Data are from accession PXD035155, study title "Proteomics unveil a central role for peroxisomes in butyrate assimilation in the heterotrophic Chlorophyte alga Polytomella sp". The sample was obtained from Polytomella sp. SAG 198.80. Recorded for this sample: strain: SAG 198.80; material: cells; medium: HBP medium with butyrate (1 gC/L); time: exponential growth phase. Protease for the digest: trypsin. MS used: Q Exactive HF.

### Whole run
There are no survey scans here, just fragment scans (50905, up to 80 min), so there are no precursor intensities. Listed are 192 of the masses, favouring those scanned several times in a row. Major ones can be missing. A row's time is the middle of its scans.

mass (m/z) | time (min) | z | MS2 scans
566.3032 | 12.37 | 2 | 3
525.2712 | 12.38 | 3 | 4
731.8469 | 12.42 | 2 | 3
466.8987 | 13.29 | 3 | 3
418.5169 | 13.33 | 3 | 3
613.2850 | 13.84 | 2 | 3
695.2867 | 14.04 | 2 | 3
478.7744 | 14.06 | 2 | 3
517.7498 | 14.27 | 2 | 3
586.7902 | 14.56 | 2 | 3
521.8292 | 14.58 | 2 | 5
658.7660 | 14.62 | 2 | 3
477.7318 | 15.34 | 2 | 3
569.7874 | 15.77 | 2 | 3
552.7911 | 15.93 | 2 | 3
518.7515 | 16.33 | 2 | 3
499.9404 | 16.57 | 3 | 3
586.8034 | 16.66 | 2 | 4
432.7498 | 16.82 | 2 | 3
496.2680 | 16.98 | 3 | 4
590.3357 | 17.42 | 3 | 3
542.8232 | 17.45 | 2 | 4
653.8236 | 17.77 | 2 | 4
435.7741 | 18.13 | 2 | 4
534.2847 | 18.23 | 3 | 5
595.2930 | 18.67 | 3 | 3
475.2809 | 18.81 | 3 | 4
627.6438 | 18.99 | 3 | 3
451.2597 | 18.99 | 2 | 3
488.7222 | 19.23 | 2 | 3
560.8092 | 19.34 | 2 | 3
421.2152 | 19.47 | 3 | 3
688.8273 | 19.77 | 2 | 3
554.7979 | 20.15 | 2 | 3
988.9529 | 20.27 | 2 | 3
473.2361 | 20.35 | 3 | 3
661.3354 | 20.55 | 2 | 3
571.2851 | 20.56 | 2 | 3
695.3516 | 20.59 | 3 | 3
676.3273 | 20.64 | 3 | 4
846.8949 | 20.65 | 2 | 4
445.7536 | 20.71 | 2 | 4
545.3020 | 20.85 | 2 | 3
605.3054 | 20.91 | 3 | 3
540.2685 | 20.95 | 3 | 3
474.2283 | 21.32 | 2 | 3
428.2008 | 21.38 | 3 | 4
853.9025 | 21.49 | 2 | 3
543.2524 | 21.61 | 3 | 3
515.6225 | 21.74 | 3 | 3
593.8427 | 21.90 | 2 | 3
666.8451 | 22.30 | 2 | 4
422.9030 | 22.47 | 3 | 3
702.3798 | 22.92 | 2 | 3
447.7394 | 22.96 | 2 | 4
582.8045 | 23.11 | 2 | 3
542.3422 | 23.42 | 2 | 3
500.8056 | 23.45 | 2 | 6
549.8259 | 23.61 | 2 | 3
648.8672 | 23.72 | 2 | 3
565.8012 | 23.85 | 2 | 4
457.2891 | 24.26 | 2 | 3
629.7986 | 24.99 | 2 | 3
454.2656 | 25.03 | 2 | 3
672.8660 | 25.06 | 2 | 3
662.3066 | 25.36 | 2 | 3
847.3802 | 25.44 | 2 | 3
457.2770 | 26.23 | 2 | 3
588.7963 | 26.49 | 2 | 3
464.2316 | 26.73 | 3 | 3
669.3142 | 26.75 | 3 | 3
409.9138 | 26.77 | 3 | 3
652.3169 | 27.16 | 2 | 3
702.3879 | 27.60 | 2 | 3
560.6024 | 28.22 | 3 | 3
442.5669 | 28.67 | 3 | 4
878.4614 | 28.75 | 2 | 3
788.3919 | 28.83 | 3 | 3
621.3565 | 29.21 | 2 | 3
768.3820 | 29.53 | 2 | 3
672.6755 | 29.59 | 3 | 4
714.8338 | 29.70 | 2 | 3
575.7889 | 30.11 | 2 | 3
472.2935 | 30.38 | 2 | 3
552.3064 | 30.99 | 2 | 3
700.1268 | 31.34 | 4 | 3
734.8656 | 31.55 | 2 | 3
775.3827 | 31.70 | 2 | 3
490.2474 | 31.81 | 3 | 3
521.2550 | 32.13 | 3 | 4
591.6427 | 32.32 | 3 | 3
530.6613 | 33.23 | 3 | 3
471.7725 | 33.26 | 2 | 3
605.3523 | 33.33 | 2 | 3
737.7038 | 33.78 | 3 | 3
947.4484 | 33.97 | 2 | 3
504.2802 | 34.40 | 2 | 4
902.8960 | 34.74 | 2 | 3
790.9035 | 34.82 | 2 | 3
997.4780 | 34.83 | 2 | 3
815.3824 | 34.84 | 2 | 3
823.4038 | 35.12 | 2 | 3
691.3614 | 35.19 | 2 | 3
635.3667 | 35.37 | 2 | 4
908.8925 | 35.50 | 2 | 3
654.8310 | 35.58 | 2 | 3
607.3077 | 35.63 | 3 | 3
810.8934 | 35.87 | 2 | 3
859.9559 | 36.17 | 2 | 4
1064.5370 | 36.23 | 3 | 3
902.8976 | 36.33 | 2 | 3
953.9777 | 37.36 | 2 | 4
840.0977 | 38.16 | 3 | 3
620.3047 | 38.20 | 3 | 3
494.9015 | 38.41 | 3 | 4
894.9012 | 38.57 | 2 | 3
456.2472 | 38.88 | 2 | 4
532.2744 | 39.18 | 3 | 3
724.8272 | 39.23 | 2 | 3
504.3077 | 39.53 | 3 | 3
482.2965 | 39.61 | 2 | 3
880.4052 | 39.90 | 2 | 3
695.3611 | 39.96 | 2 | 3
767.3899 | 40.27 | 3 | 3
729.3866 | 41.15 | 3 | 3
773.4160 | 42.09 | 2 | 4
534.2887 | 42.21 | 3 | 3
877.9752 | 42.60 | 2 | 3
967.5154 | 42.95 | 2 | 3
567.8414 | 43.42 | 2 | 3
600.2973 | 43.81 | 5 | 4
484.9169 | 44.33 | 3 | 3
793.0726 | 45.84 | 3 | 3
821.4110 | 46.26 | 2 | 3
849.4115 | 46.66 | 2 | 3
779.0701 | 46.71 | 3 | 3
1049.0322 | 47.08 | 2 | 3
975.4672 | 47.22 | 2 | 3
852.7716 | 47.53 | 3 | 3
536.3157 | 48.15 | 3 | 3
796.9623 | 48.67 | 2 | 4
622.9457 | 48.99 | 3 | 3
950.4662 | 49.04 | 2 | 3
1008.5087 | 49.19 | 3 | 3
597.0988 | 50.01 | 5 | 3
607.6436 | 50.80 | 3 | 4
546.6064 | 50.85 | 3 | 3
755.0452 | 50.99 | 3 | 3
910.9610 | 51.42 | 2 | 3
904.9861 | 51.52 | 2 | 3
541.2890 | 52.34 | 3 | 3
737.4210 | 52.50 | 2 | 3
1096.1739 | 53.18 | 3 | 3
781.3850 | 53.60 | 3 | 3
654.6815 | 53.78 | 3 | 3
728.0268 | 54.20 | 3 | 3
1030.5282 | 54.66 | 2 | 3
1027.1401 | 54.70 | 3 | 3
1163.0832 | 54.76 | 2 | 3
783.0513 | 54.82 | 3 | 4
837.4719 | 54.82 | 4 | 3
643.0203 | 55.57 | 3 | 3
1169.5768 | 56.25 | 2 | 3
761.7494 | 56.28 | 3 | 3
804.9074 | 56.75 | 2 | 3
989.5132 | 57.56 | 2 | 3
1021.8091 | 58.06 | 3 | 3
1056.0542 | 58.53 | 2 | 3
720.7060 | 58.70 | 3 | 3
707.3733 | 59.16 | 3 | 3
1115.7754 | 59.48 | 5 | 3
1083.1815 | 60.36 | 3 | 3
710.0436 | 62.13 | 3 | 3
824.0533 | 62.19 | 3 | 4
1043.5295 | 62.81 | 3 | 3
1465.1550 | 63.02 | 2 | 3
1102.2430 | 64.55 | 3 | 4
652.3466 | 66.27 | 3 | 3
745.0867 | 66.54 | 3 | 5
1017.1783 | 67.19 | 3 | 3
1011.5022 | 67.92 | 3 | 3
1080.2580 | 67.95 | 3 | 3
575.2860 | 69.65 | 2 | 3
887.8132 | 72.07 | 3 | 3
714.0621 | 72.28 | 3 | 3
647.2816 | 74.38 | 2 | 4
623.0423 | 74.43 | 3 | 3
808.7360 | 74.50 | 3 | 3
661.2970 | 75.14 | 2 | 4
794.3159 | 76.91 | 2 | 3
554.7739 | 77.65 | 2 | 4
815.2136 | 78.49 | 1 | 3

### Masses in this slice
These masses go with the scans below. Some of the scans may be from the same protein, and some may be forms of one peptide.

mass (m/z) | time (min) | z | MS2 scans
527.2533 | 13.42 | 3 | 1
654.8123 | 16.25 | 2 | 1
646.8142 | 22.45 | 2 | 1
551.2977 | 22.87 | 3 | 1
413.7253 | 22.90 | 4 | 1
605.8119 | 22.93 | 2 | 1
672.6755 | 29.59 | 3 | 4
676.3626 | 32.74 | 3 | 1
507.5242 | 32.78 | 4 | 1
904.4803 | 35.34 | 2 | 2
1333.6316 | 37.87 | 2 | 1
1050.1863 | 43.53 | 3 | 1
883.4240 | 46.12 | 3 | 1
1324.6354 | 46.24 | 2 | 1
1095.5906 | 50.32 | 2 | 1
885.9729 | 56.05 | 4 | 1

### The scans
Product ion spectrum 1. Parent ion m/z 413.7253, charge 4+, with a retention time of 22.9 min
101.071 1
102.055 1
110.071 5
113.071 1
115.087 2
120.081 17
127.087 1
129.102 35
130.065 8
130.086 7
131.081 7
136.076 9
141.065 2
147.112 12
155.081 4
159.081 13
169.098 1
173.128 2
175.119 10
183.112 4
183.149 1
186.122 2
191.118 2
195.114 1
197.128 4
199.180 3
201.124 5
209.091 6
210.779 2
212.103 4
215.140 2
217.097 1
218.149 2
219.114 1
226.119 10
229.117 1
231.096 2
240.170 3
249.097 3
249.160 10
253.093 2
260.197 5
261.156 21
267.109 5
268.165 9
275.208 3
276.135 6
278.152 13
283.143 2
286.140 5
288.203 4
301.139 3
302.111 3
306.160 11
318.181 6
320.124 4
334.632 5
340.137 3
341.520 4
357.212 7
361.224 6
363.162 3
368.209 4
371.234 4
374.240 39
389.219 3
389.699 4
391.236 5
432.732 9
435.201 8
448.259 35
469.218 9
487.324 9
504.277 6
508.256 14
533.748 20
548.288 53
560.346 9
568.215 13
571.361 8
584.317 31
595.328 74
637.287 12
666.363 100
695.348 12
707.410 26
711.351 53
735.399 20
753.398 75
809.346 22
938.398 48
Annotated peaks: [(147.11, "y1+ +K"), (261.16, "y2+ +N"), (131.08, "y2++"), (374.24, "y3+ +L"), (487.32, "y4+ +L"), (357.21, "b3+ +VKE"), (368.21, "b6++ +IQH"), (432.73, "b7++ +E"), (129.10, "y1-H2O+"), (130.09, "y1-NH3+"), (101.07, "imm. Q"), (102.06, "imm. E"), (110.07, "imm. H")]
Possible peptides:
1. VKEIQHEWDLLNK: firm, 99%
Probably co-isolated: ASAFGLMK [z=2] - y2+ 278.15, y3+ 391.24, y4+ 448.26, y5+ 595.33, y6+ 666.36, y7+ 753.40

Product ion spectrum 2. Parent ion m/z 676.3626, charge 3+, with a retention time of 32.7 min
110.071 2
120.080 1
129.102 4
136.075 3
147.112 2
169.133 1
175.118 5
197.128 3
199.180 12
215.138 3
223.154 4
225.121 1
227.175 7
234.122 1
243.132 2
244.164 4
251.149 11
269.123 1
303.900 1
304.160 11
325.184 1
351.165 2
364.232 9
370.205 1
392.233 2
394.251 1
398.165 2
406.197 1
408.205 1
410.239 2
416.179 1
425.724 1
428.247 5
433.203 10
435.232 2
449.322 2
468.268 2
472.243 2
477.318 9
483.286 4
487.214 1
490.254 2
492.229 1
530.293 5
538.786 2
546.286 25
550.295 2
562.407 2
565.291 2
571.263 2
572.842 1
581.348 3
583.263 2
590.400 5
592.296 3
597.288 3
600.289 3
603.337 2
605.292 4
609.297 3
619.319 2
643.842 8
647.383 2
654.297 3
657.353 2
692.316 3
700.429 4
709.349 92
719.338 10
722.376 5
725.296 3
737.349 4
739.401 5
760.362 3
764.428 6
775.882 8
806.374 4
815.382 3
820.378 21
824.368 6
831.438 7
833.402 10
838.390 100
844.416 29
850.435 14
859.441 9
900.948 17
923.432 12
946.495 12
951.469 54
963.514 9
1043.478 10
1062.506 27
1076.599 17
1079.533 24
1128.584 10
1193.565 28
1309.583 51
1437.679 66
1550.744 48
Annotated peaks: [(175.12, "y1+ +R"), (304.16, "y2+ +E"), (433.20, "y3+ +E"), (546.29, "y4+ +L"), (709.35, "y5+ +Y"), (838.39, "y6+ +E"), (951.47, "y7+ +L"), (1079.53, "y8+ +Q"), (1309.58, "y10+ +DD"), (1437.68, "y11+ +K"), (719.34, "y11++"), (775.88, "y12++ +L"), (844.42, "y13++ +H"), (900.95, "y14++ +L"), (227.18, "b2+ +II"), (477.32, "b4+ +LH"), (590.40, "b5+ +L"), (1076.60, "b9+"), (416.18, "y3-NH3+"), (692.32, "y5-NH3+"), (820.38, "y6-H2O+"), (1062.51, "y8-NH3+"), (530.29, "b9-NH3++"), (199.18, "a2+"), (449.32, "a4+"), (562.41, "a5+"), (215.14, "internal LE-CO"), (223.15, "internal LH-CO"), (225.12, "internal LE-H2O"), (243.13, "internal LE"), (251.15, "internal LH"), (364.23, "internal ILH"), (406.20, "internal LEY"), (487.21, "internal KDDQ"), (110.07, "imm. H"), (136.08, "imm. Y")]
Possible peptides:
1. IILHLKDDQLEYLEER: firm, 99%

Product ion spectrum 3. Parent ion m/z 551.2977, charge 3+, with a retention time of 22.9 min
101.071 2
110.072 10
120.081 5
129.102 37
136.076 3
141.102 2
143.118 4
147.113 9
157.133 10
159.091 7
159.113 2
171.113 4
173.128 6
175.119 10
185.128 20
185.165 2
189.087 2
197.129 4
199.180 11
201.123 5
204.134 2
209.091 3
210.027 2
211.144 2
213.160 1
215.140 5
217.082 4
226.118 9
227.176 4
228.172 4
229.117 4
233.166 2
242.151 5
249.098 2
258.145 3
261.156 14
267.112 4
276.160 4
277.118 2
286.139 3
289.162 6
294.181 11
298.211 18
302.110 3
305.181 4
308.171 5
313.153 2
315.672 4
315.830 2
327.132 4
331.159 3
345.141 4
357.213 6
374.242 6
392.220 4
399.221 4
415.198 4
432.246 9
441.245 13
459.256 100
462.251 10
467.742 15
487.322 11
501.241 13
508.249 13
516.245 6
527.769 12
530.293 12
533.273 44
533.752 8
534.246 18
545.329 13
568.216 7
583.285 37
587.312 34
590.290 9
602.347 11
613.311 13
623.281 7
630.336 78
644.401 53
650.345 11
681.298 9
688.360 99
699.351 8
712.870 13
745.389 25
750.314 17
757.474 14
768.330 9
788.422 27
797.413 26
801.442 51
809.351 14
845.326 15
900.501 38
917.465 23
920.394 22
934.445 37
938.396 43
Same neutral mass as scan 1, in a different charge state and at about the same time. Recurring here: scan 1's b3+, y1+, y2+, y3+ and y4+.
Annotated peaks: [(147.11, "y1+ +K"), (261.16, "y2+ +N"), (374.24, "y3+ +L"), (487.32, "y4+ +L"), (602.35, "y5+ +D"), (788.42, "y6+ +W"), (917.47, "y7+ +E"), (527.77, "y8++ +H"), (712.87, "y11++ +EIQ"), (228.17, "b2+ +VK"), (357.21, "b3+ +E"), (583.29, "b9++"), (129.10, "y1-H2O+"), (211.14, "b2-NH3+"), (101.07, "imm. Q"), (110.07, "imm. H"), (159.09, "imm. W")]
Possible peptides:
1. VKEIQHEWDLLNK: good, 90%

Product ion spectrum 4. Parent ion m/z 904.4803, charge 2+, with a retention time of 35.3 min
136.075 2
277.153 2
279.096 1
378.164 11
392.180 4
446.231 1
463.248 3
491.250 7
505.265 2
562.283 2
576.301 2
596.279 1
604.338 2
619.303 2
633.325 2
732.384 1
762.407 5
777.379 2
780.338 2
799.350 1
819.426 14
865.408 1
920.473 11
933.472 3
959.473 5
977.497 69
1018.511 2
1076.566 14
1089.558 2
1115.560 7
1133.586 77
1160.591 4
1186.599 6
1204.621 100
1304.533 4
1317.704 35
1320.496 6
Annotated peaks: [(762.41, "y8+"), (819.43, "y9+ +G"), (920.47, "y10+ +T"), (977.50, "y11+ +G"), (1076.57, "y12+ +V"), (1133.59, "y13+ +G"), (378.16, "b3+ +VDY"), (491.25, "b4+ +L"), (604.34, "b5+ +I"), (732.38, "b7+ +AG"), (1204.62, "b13+"), (1317.70, "b14+ +I"), (959.47, "y11-H2O+"), (1115.56, "y13-H2O+"), (1186.60, "b13-H2O+"), (277.15, "internal YL"), (279.10, "internal DY"), (392.18, "internal DYL"), (505.27, "internal DYLI"), (136.08, "imm. Y")]
Possible peptides:
1. VDYLIAGVGTGGTITGTGR: firm, 99%

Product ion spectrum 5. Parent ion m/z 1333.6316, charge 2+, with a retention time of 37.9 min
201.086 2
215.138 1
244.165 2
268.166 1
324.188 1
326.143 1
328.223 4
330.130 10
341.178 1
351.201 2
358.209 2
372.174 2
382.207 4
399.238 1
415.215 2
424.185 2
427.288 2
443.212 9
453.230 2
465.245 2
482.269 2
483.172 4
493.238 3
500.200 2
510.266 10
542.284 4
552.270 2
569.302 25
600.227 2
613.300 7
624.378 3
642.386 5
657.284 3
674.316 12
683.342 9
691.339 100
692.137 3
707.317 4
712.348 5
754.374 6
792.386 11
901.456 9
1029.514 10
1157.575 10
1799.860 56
Annotated peaks: [(244.17, "y2+ +PK"), (358.21, "y3+ +N"), (569.30, "y5+ +PN"), (683.34, "y6+ +N"), (754.37, "y7+ +A"), (901.46, "y8+ +F"), (1029.51, "y9+ +Q"), (1157.58, "y10+ +Q"), (201.09, "b2+ +AE"), (330.13, "b3+ +E"), (443.21, "b4+ +L"), (542.28, "b5+ +V"), (341.18, "y3-NH3+"), (552.27, "y5-NH3+"), (1799.86, "y16-CH4SO+"), (415.22, "a4+"), (372.17, "internal EEL")]
Possible peptides:
1. AEELVASTPDAYM[Oxidation]LQQFANPNNPK via the M+2 peak: firm, 98%

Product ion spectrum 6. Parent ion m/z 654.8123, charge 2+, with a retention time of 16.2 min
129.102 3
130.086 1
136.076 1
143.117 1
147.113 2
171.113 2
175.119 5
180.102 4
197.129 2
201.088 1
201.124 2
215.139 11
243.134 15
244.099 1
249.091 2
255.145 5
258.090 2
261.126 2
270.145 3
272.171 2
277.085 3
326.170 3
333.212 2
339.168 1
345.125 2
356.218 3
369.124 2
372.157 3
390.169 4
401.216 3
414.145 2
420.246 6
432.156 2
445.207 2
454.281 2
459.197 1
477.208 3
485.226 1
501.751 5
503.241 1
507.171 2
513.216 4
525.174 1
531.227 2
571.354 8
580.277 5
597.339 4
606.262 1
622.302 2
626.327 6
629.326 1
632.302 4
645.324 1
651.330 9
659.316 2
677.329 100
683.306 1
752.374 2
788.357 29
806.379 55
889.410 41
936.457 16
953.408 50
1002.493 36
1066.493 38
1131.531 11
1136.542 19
Annotated peaks: [(147.11, "y1+ +K"), (333.21, "y3+ +SV"), (420.25, "y4+ +S"), (580.28, "y5+ +C[Carbamidomethyl]"), (677.33, "y6+ +P"), (339.17, "y6++"), (806.38, "y7+ +E"), (953.41, "y8+ +M[Oxidation]"), (477.21, "y8++"), (1066.49, "y9+ +I"), (243.13, "b2+ +LE"), (356.22, "b3+ +I"), (632.30, "b5+ +M[Oxidation]E"), (129.10, "y1-H2O+"), (130.09, "y1-NH3+"), (659.32, "y6-H2O+"), (788.36, "y7-H2O+"), (889.41, "y8-CH4SO+"), (445.21, "y8-CH4SO++"), (1002.49, "y9-CH4SO+"), (1131.53, "y10-CH4SO+"), (215.14, "a2+"), (249.09, "internal M[Oxidation]E-CO"), (258.09, "internal PC[Carbamidomethyl]"), (261.13, "internal IM[Oxidation]"), (277.09, "internal M[Oxidation]E"), (345.13, "internal PC[Carbamidomethyl]S"), (372.16, "internal EIM[Oxidation]-H2O"), (390.17, "internal EIM[Oxidation]"), (432.16, "internal PC[Carbamidomethyl]SS"), (531.23, "internal PC[Carbamidomethyl]SSV")]
Possible peptides:
1. LEIM[Oxidation]EPC[Carbamidomethyl]SSVK: firm, 99%

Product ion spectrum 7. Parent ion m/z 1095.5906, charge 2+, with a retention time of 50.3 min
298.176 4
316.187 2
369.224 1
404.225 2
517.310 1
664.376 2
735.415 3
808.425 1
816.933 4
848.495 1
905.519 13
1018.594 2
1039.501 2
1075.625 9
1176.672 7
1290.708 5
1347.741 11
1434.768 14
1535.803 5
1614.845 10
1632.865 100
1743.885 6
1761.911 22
Annotated peaks: [(404.23, "y4+"), (517.31, "y5+ +I"), (664.38, "y6+ +F"), (735.42, "y7+ +A"), (848.50, "y8+ +L"), (905.52, "y9+ +G"), (1018.59, "y10+ +I"), (1075.63, "y11+ +G"), (1176.67, "y12+ +T"), (1290.71, "y13+ +N"), (1347.74, "y14+ +G"), (1434.77, "y15+ +S"), (1535.80, "y16+ +T"), (1632.87, "y17+ +P"), (816.93, "y17++"), (1761.91, "y18+ +E"), (316.19, "b3+ +TTL"), (1614.85, "y17-H2O+"), (808.43, "y17-NH3++"), (1743.89, "y18-H2O+"), (298.18, "b3-H2O+")]
Possible peptides:
1. TTLIEPTSGNTGIGLAFIAASR: firm, 99%

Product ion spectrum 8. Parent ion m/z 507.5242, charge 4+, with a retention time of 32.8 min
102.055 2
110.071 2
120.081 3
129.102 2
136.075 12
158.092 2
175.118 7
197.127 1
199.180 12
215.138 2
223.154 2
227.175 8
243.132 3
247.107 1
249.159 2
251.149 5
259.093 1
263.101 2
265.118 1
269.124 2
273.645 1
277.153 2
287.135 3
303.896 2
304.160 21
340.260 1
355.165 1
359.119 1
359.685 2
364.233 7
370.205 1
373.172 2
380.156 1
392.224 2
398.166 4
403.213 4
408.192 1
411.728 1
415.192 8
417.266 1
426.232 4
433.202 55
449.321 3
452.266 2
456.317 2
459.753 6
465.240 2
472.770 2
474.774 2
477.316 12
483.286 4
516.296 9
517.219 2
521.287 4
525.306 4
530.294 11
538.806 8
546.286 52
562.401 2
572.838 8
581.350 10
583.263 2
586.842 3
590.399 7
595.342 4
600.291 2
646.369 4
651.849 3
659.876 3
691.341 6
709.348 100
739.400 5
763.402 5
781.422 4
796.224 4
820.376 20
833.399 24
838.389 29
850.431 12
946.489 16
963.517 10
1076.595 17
The same neutral mass as scan 2, at another charge and at about the same time. Shared peaks include that scan's b5+, b9+, y1+, y2+, y3+, y4+, y5+ and y6+.
Annotated peaks: [(175.12, "y1+ +R"), (304.16, "y2+ +E"), (433.20, "y3+ +E"), (546.29, "y4+ +L"), (273.65, "y4++"), (709.35, "y5+ +Y"), (838.39, "y6+ +E"), (227.18, "b2+ +II"), (340.26, "b3+ +L"), (477.32, "b4+ +H"), (590.40, "b5+ +L"), (417.27, "b7++ +KD"), (474.77, "b8++ +D"), (1076.60, "b9+ +Q"), (538.81, "b9++"), (595.34, "b10++ +L"), (158.09, "y1-NH3+"), (287.14, "y2-NH3+"), (415.19, "y3-H2O+"), (691.34, "y5-H2O+"), (820.38, "y6-H2O+"), (530.29, "b9-NH3++"), (199.18, "a2+"), (449.32, "a4+"), (562.40, "a5+"), (215.14, "internal LE-CO"), (223.15, "internal LH-CO"), (243.13, "internal LE"), (249.16, "internal YL-CO"), (251.15, "internal LH"), (259.09, "internal EE"), (277.15, "internal YL"), (359.12, "internal DDQ"), (364.23, "internal ILH"), (102.06, "imm. E"), (110.07, "imm. H"), (136.08, "imm. Y")]
Possible peptides:
1. IILHLKDDQLEYLEER: firm, 99%

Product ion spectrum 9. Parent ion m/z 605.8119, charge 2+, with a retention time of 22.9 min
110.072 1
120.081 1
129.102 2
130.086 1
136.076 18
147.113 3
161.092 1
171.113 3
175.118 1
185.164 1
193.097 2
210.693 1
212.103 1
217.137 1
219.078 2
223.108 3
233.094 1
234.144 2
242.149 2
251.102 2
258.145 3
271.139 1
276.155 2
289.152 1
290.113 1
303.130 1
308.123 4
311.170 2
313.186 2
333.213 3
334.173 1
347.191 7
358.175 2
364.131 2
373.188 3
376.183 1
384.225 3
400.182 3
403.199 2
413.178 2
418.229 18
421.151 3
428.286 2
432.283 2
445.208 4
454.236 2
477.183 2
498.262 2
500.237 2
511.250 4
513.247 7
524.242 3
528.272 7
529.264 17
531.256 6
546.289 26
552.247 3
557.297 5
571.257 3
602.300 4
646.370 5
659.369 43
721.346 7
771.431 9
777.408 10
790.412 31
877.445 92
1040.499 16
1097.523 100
Annotated peaks: [(147.11, "y1+ +K"), (276.16, "y2+ +E"), (347.19, "y3+ +A"), (418.23, "y4+ +A"), (546.29, "y5+ +Q"), (659.37, "y6+ +I"), (790.41, "y7+ +M"), (877.45, "y8+ +S"), (1040.50, "y9+ +Y"), (1097.52, "y10+ +G"), (171.11, "b2+ +IG"), (334.17, "b3+ +Y"), (552.25, "b5+ +SM"), (129.10, "y1-H2O+"), (130.09, "y1-NH3+"), (258.15, "y2-H2O+"), (528.27, "y5-H2O+"), (529.26, "y5-NH3+"), (403.20, "b4-H2O+"), (219.08, "internal SM"), (223.11, "internal YS-CO"), (242.15, "internal IQ"), (251.10, "internal YS"), (271.14, "internal QAA"), (290.11, "internal GYS-H2O"), (308.12, "internal GYS"), (313.19, "internal IQA"), (373.19, "internal MIQ"), (384.23, "internal IQAA"), (400.18, "internal QAAE"), (136.08, "imm. Y")]
Possible peptides:
1. IGYSMIQAAEK: firm, 99%

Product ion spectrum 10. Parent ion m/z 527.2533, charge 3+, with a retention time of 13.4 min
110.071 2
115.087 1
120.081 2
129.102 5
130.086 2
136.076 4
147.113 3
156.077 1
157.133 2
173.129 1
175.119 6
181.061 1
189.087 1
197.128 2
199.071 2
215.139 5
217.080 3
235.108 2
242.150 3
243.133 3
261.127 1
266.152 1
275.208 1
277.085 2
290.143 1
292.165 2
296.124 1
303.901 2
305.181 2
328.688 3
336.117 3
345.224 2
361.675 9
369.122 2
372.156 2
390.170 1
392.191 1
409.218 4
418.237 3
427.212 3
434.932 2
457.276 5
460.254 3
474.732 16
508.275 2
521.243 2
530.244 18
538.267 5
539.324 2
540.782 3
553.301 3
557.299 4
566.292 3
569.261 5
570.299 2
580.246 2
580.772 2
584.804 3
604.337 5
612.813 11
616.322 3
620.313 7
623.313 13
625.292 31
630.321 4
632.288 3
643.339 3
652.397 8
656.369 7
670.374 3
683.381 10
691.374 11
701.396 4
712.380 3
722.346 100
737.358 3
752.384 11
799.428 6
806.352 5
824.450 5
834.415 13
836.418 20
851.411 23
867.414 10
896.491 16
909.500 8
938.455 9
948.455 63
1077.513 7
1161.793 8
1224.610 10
Against scan 6, this peptide measures about 271.13 Da heavier. Shared peaks include that scan's b2+ and b5+. Shifted by that mass: that scan's y1+ to 418.24 (y3+ here), y3+ to 604.34 (y5+ here), y4+ to 691.37 (y6+ here), y5+ to 851.41 (y7+ here), y6+ to 948.46 (y8+ here).
Annotated peaks: [(175.12, "y1+ +R"), (290.14, "y2+ +D"), (418.24, "y3+ +K"), (604.34, "y5+ +SV"), (691.37, "y6+ +S"), (851.41, "y7+ +C[Carbamidomethyl]"), (948.46, "y8+ +P"), (474.73, "y8++"), (1077.51, "y9+ +E"), (243.13, "b2+ +LE"), (632.29, "b5+ +IM[Oxidation]E"), (530.24, "y9-H2O++"), (215.14, "a2+"), (521.24, "precursor-H2O+++"), (372.16, "internal EIM[Oxidation]-H2O"), (390.17, "internal EIM[Oxidation]")]
Possible peptides:
1. LEIM[Oxidation]EPC[Carbamidomethyl]SSVKDR: firm, 98%

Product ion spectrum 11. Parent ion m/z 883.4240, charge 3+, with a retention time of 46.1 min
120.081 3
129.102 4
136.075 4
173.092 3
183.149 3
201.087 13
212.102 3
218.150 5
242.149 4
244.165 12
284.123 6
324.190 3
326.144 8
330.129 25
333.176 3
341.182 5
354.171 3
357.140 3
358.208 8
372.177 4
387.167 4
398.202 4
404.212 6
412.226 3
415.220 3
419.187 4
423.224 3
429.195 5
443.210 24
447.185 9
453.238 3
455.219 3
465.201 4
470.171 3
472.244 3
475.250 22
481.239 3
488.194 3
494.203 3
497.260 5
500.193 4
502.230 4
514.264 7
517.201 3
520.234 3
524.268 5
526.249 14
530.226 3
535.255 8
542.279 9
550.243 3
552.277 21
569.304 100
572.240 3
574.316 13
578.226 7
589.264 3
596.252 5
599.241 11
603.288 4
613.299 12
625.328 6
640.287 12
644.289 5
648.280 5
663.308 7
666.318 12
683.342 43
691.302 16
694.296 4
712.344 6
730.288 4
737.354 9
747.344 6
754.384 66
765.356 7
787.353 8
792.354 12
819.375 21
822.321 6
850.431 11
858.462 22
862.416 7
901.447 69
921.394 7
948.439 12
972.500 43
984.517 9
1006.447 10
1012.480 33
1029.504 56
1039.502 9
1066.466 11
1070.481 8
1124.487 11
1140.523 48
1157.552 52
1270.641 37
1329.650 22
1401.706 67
Annotated peaks: [(244.17, "y2+ +PK"), (358.21, "y3+ +N"), (472.24, "y4+ +N"), (569.30, "y5+ +P"), (683.34, "y6+ +N"), (754.38, "y7+ +A"), (901.45, "y8+ +F"), (1029.50, "y9+ +Q"), (1157.55, "y10+ +Q"), (1270.64, "y11+ +L"), (1401.71, "y12+ +M"), (201.09, "b2+ +AE"), (330.13, "b3+ +E"), (443.21, "b4+ +L"), (542.28, "b5+ +V"), (129.10, "y1-H2O+"), (341.18, "y3-NH3+"), (455.22, "y4-NH3+"), (552.28, "y5-NH3+"), (666.32, "y6-NH3+"), (737.35, "y7-NH3+"), (1012.48, "y9-NH3+"), (1140.52, "y10-NH3+"), (524.27, "b5-H2O+"), (173.09, "a2+"), (212.10, "internal NP"), (242.15, "internal LQ"), (284.12, "internal PDA"), (326.14, "internal NPN"), (372.18, "internal EEL"), (447.19, "internal PDAY"), (578.23, "internal PDAYM"), (120.08, "imm. F"), (136.08, "imm. Y")]
Possible peptides:
1. AEELVASTPDAYMLQQFANPNNPK: firm, 99%

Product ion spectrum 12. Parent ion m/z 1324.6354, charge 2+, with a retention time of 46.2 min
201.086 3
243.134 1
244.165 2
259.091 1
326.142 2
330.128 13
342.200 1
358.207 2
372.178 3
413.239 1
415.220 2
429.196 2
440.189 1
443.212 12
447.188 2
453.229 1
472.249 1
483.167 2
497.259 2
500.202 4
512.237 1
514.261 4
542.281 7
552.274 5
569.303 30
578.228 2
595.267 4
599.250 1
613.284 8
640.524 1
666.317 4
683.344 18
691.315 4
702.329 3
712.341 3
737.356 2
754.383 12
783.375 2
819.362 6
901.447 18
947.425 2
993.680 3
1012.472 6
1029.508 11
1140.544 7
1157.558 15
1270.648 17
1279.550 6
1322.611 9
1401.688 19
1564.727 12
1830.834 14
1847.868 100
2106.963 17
The same neutral mass as scan 11, in a different charge state and at about the same time. Shared peaks include that scan's y5+, y6+, y7+, y8+, y9+, y10+, y11+ and y12+.
Annotated peaks: [(244.17, "y2+ +PK"), (358.21, "y3+ +N"), (472.25, "y4+ +N"), (569.30, "y5+ +P"), (683.34, "y6+ +N"), (754.38, "y7+ +A"), (901.45, "y8+ +F"), (1029.51, "y9+ +Q"), (1157.56, "y10+ +Q"), (1270.65, "y11+ +L"), (1401.69, "y12+ +M"), (1847.87, "y16+"), (201.09, "b2+ +AE"), (330.13, "b3+ +E"), (443.21, "b4+ +L"), (542.28, "b5+ +V"), (552.27, "y5-NH3+"), (666.32, "y6-NH3+"), (737.36, "y7-NH3+"), (1012.47, "y9-NH3+"), (1140.54, "y10-NH3+"), (1830.83, "y16-NH3+"), (415.22, "a4+"), (243.13, "internal EL"), (259.09, "internal EE"), (326.14, "internal NPN"), (342.20, "internal ELV"), (372.18, "internal EEL"), (413.24, "internal ELVA"), (440.19, "internal NPNN"), (447.19, "internal PDAY"), (578.23, "internal PDAYM")]
Possible peptides:
1. AEELVASTPDAYMLQQFANPNNPK: firm, 99%

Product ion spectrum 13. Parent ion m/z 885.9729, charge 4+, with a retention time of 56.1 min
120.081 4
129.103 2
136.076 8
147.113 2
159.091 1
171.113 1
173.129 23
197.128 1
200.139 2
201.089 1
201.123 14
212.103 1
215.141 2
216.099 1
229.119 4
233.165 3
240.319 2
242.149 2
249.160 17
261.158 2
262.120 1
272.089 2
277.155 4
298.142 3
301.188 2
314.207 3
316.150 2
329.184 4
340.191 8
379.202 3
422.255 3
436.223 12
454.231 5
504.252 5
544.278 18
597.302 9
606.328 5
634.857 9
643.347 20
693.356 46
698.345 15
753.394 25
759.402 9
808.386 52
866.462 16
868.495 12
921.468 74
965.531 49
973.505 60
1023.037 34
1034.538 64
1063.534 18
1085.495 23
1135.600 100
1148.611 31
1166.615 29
Annotated peaks: [(147.11, "y1+ +K"), (379.20, "y3+ +MT"), (436.22, "y4+ +G"), (606.33, "y6+ +GI"), (693.36, "y7+ +S"), (808.39, "y8+ +D"), (921.47, "y9+ +I"), (1034.54, "y10+ +L"), (1135.60, "y11+ +T"), (973.51, "y19++"), (1023.04, "y20++ +V"), (201.12, "b2+ +SL"), (314.21, "b3+ +L"), (129.10, "y1-H2O+"), (759.40, "y15-H2O++"), (173.13, "a2+"), (171.11, "internal GI"), (197.13, "internal VP"), (200.14, "internal KA"), (212.10, "internal NP"), (215.14, "internal TL"), (229.12, "internal LD"), (249.16, "internal LY-CO"), (277.16, "internal LY"), (316.15, "internal LDS"), (329.18, "internal KAE"), (454.23, "internal NPEL"), (753.39, "internal PELYIH"), (136.08, "imm. Y")]
Possible peptides:
1. SLLDSNPELYIHIVPNKAEGTLTLIDSGIGMTK via the M+1 peak: good, 85%

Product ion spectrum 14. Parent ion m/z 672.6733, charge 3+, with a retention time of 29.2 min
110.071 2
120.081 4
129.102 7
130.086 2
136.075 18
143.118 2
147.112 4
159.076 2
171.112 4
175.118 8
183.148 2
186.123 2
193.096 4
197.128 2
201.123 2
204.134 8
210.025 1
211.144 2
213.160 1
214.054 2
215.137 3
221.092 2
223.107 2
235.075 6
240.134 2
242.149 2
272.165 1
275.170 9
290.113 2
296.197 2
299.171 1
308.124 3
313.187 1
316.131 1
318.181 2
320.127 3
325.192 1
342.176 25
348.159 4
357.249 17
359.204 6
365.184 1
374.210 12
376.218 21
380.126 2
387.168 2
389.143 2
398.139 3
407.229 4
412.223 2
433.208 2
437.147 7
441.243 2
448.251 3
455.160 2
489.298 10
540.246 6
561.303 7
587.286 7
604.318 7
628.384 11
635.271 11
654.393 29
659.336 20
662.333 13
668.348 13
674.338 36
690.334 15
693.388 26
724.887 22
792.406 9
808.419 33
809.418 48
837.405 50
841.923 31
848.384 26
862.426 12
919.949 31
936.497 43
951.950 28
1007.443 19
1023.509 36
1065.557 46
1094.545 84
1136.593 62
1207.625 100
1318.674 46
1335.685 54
Annotated peaks: [(147.11, "y1+ +K"), (204.13, "y2+ +G"), (275.17, "y3+ +A"), (376.22, "y4+ +T"), (489.30, "y5+ +I"), (693.39, "y7+ +GF"), (808.42, "y8+ +D"), (1065.56, "y10+ +EK"), (1136.59, "y11+ +A"), (1207.63, "y12+ +A"), (604.32, "y12++"), (1335.69, "y13+ +Q"), (668.35, "y13++"), (724.89, "y14++ +I"), (841.92, "y16++ +SM[Oxidation]"), (171.11, "b2+ +IG"), (129.10, "y1-H2O+"), (130.09, "y1-NH3+"), (186.12, "y2-H2O+"), (1318.67, "y13-NH3+"), (659.34, "y13-H2O++"), (143.12, "a2+"), (193.10, "internal GY-CO"), (197.13, "internal IT-H2O"), (215.14, "internal IT"), (221.09, "internal GY"), (235.08, "internal SM[Oxidation]"), (242.15, "internal IQ"), (290.11, "internal GYS-H2O"), (308.12, "internal GYS"), (313.19, "internal IQA"), (318.18, "internal GFI"), (348.16, "internal SM[Oxidation]I"), (380.13, "internal YSM[Oxidation]-H2O"), (398.14, "internal YSM[Oxidation]"), (433.21, "internal DGFI"), (455.16, "internal GYSM[Oxidation]"), (120.08, "imm. F"), (136.08, "imm. Y")]
Possible peptides:
1. IGYSM[Oxidation]IQAAEKDGFITAGK: firm, 99%

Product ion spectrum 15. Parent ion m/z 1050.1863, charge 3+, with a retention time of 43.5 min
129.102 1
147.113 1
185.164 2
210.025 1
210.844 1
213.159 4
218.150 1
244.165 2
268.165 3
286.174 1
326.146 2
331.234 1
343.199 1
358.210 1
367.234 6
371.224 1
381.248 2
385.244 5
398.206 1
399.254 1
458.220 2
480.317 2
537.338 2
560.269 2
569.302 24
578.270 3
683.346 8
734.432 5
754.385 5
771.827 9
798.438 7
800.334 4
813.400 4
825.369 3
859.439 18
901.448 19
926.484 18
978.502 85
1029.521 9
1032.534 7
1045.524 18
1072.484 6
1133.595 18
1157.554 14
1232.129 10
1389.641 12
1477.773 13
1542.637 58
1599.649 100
Annotated peaks: [(147.11, "y1+ +K"), (244.17, "y2+ +P"), (358.21, "y3+ +N"), (569.30, "y5+ +PN"), (683.35, "y6+ +N"), (754.39, "y7+ +A"), (901.45, "y8+ +F"), (1029.52, "y9+ +Q"), (1157.55, "y10+ +Q"), (813.40, "b8+"), (926.48, "b9+ +L"), (129.10, "y1-H2O+"), (398.21, "b8-H2O++"), (326.15, "internal NPN"), (458.22, "internal KAEE")]
Possible peptides:
1. GAVQKAEELVASTPDAYM[Oxidation]LQQFANPNNPK via the M+1 peak: good, 90%

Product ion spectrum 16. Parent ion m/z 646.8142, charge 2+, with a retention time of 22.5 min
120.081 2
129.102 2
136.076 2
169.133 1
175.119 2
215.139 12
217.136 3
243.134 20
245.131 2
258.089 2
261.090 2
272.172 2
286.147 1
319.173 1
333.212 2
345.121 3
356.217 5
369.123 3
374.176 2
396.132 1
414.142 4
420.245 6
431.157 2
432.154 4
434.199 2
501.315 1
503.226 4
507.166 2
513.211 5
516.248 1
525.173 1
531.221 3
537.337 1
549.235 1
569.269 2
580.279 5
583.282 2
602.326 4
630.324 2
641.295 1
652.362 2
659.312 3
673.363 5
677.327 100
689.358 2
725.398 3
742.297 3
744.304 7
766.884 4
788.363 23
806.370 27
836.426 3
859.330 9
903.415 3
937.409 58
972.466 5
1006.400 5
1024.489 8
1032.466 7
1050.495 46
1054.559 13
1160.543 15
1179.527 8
Against scan 6, the neutral mass is about 16.00 Da lighter. Recurring here: that scan's b2+, b3+, y3+, y4+, y5+, y6+ and y7+. Shifted by that mass: scan 6's y8+ to 937.41, y9+ to 1050.50.
Annotated peaks: [(333.21, "y3+ +SVK"), (420.25, "y4+ +S"), (580.28, "y5+ +C[Carbamidomethyl]"), (677.33, "y6+ +P"), (806.37, "y7+ +E"), (937.41, "y8+ +M"), (1050.50, "y9+ +I"), (1179.53, "y10+ +E"), (243.13, "b2+ +LE"), (356.22, "b3+ +I"), (129.10, "y1-H2O+"), (659.31, "y6-H2O+"), (788.36, "y7-H2O+"), (215.14, "a2+"), (217.14, "internal IM-CO"), (245.13, "internal IM"), (258.09, "internal PC[Carbamidomethyl]"), (261.09, "internal ME"), (345.12, "internal PC[Carbamidomethyl]S"), (374.18, "internal EIM"), (432.15, "internal PC[Carbamidomethyl]SS"), (531.22, "internal PC[Carbamidomethyl]SSV")]
Possible peptides:
1. LEIMEPC[Carbamidomethyl]SSVK: firm, 99%

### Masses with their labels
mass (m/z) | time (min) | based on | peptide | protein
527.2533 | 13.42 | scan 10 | LEIM[Oxidation]EPC[Carbamidomethyl]SSVKDR | Cysteine synthase (A6XGU9)
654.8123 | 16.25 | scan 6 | LEIM[Oxidation]EPC[Carbamidomethyl]SSVK | Cysteine synthase (A6XGU9)
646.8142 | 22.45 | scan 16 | LEIMEPC[Carbamidomethyl]SSVK | Cysteine synthase (A6XGU9)
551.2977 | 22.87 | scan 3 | VKEIQHEWDLLNK | Histidine kinase/HSP90-like ATPase domain-containing protein (A0A7S0UNZ3)
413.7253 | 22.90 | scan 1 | VKEIQHEWDLLNK | Histidine kinase/HSP90-like ATPase domain-containing protein (A0A7S0UNZ3)
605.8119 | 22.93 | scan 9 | IGYSMIQAAEK | Cysteine synthase (A6XGU9)
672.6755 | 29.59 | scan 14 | IGYSM[Oxidation]IQAAEKDGFITAGK | Cysteine synthase (A6XGU9)
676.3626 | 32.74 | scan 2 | IILHLKDDQLEYLEER | Histidine kinase/HSP90-like ATPase domain-containing protein (A0A7S0UNZ3)
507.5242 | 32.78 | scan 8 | IILHLKDDQLEYLEER | Histidine kinase/HSP90-like ATPase domain-containing protein (A0A7S0UNZ3)
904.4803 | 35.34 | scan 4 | VDYLIAGVGTGGTITGTGR | Cysteine synthase (A6XGU9)
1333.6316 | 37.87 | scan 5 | AEELVASTPDAYM[Oxidation]LQQFANPNNPK via the M+2 peak | Cysteine synthase (A6XGU9)
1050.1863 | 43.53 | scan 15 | GAVQKAEELVASTPDAYM[Oxidation]LQQFANPNNPK via the M+1 peak | Cysteine synthase (A6XGU9)
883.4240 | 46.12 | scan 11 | AEELVASTPDAYMLQQFANPNNPK | Cysteine synthase (A6XGU9)
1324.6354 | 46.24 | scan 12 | AEELVASTPDAYMLQQFANPNNPK | Cysteine synthase (A6XGU9)
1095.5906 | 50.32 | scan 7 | TTLIEPTSGNTGIGLAFIAASR | Cysteine synthase (A6XGU9)
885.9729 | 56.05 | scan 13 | SLLDSNPELYIHIVPNKAEGTLTLIDSGIGMTK via the M+1 peak | Histidine kinase/HSP90-like ATPase domain-containing protein (A0A7S0UNZ3)

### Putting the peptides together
- Scans 1, 2, 3, 8 and 13: 3 peptides of Histidine kinase/HSP90-like ATPase domain-containing protein (PPAR00522_LOCUS4346, A0A7S0UNZ3, Polytomella parva). These scans cover residues 55-87, 174-189 and 256-268 of its 274 residues.
- Scans 4, 5, 6, 7, 9, 10, 11, 12, 14, 15 and 16: 8 peptides of Cysteine synthase (A6XGU9, Polytomella parva). These scans cover residues 47-100, 138-166 and 184-202 of its 203 residues.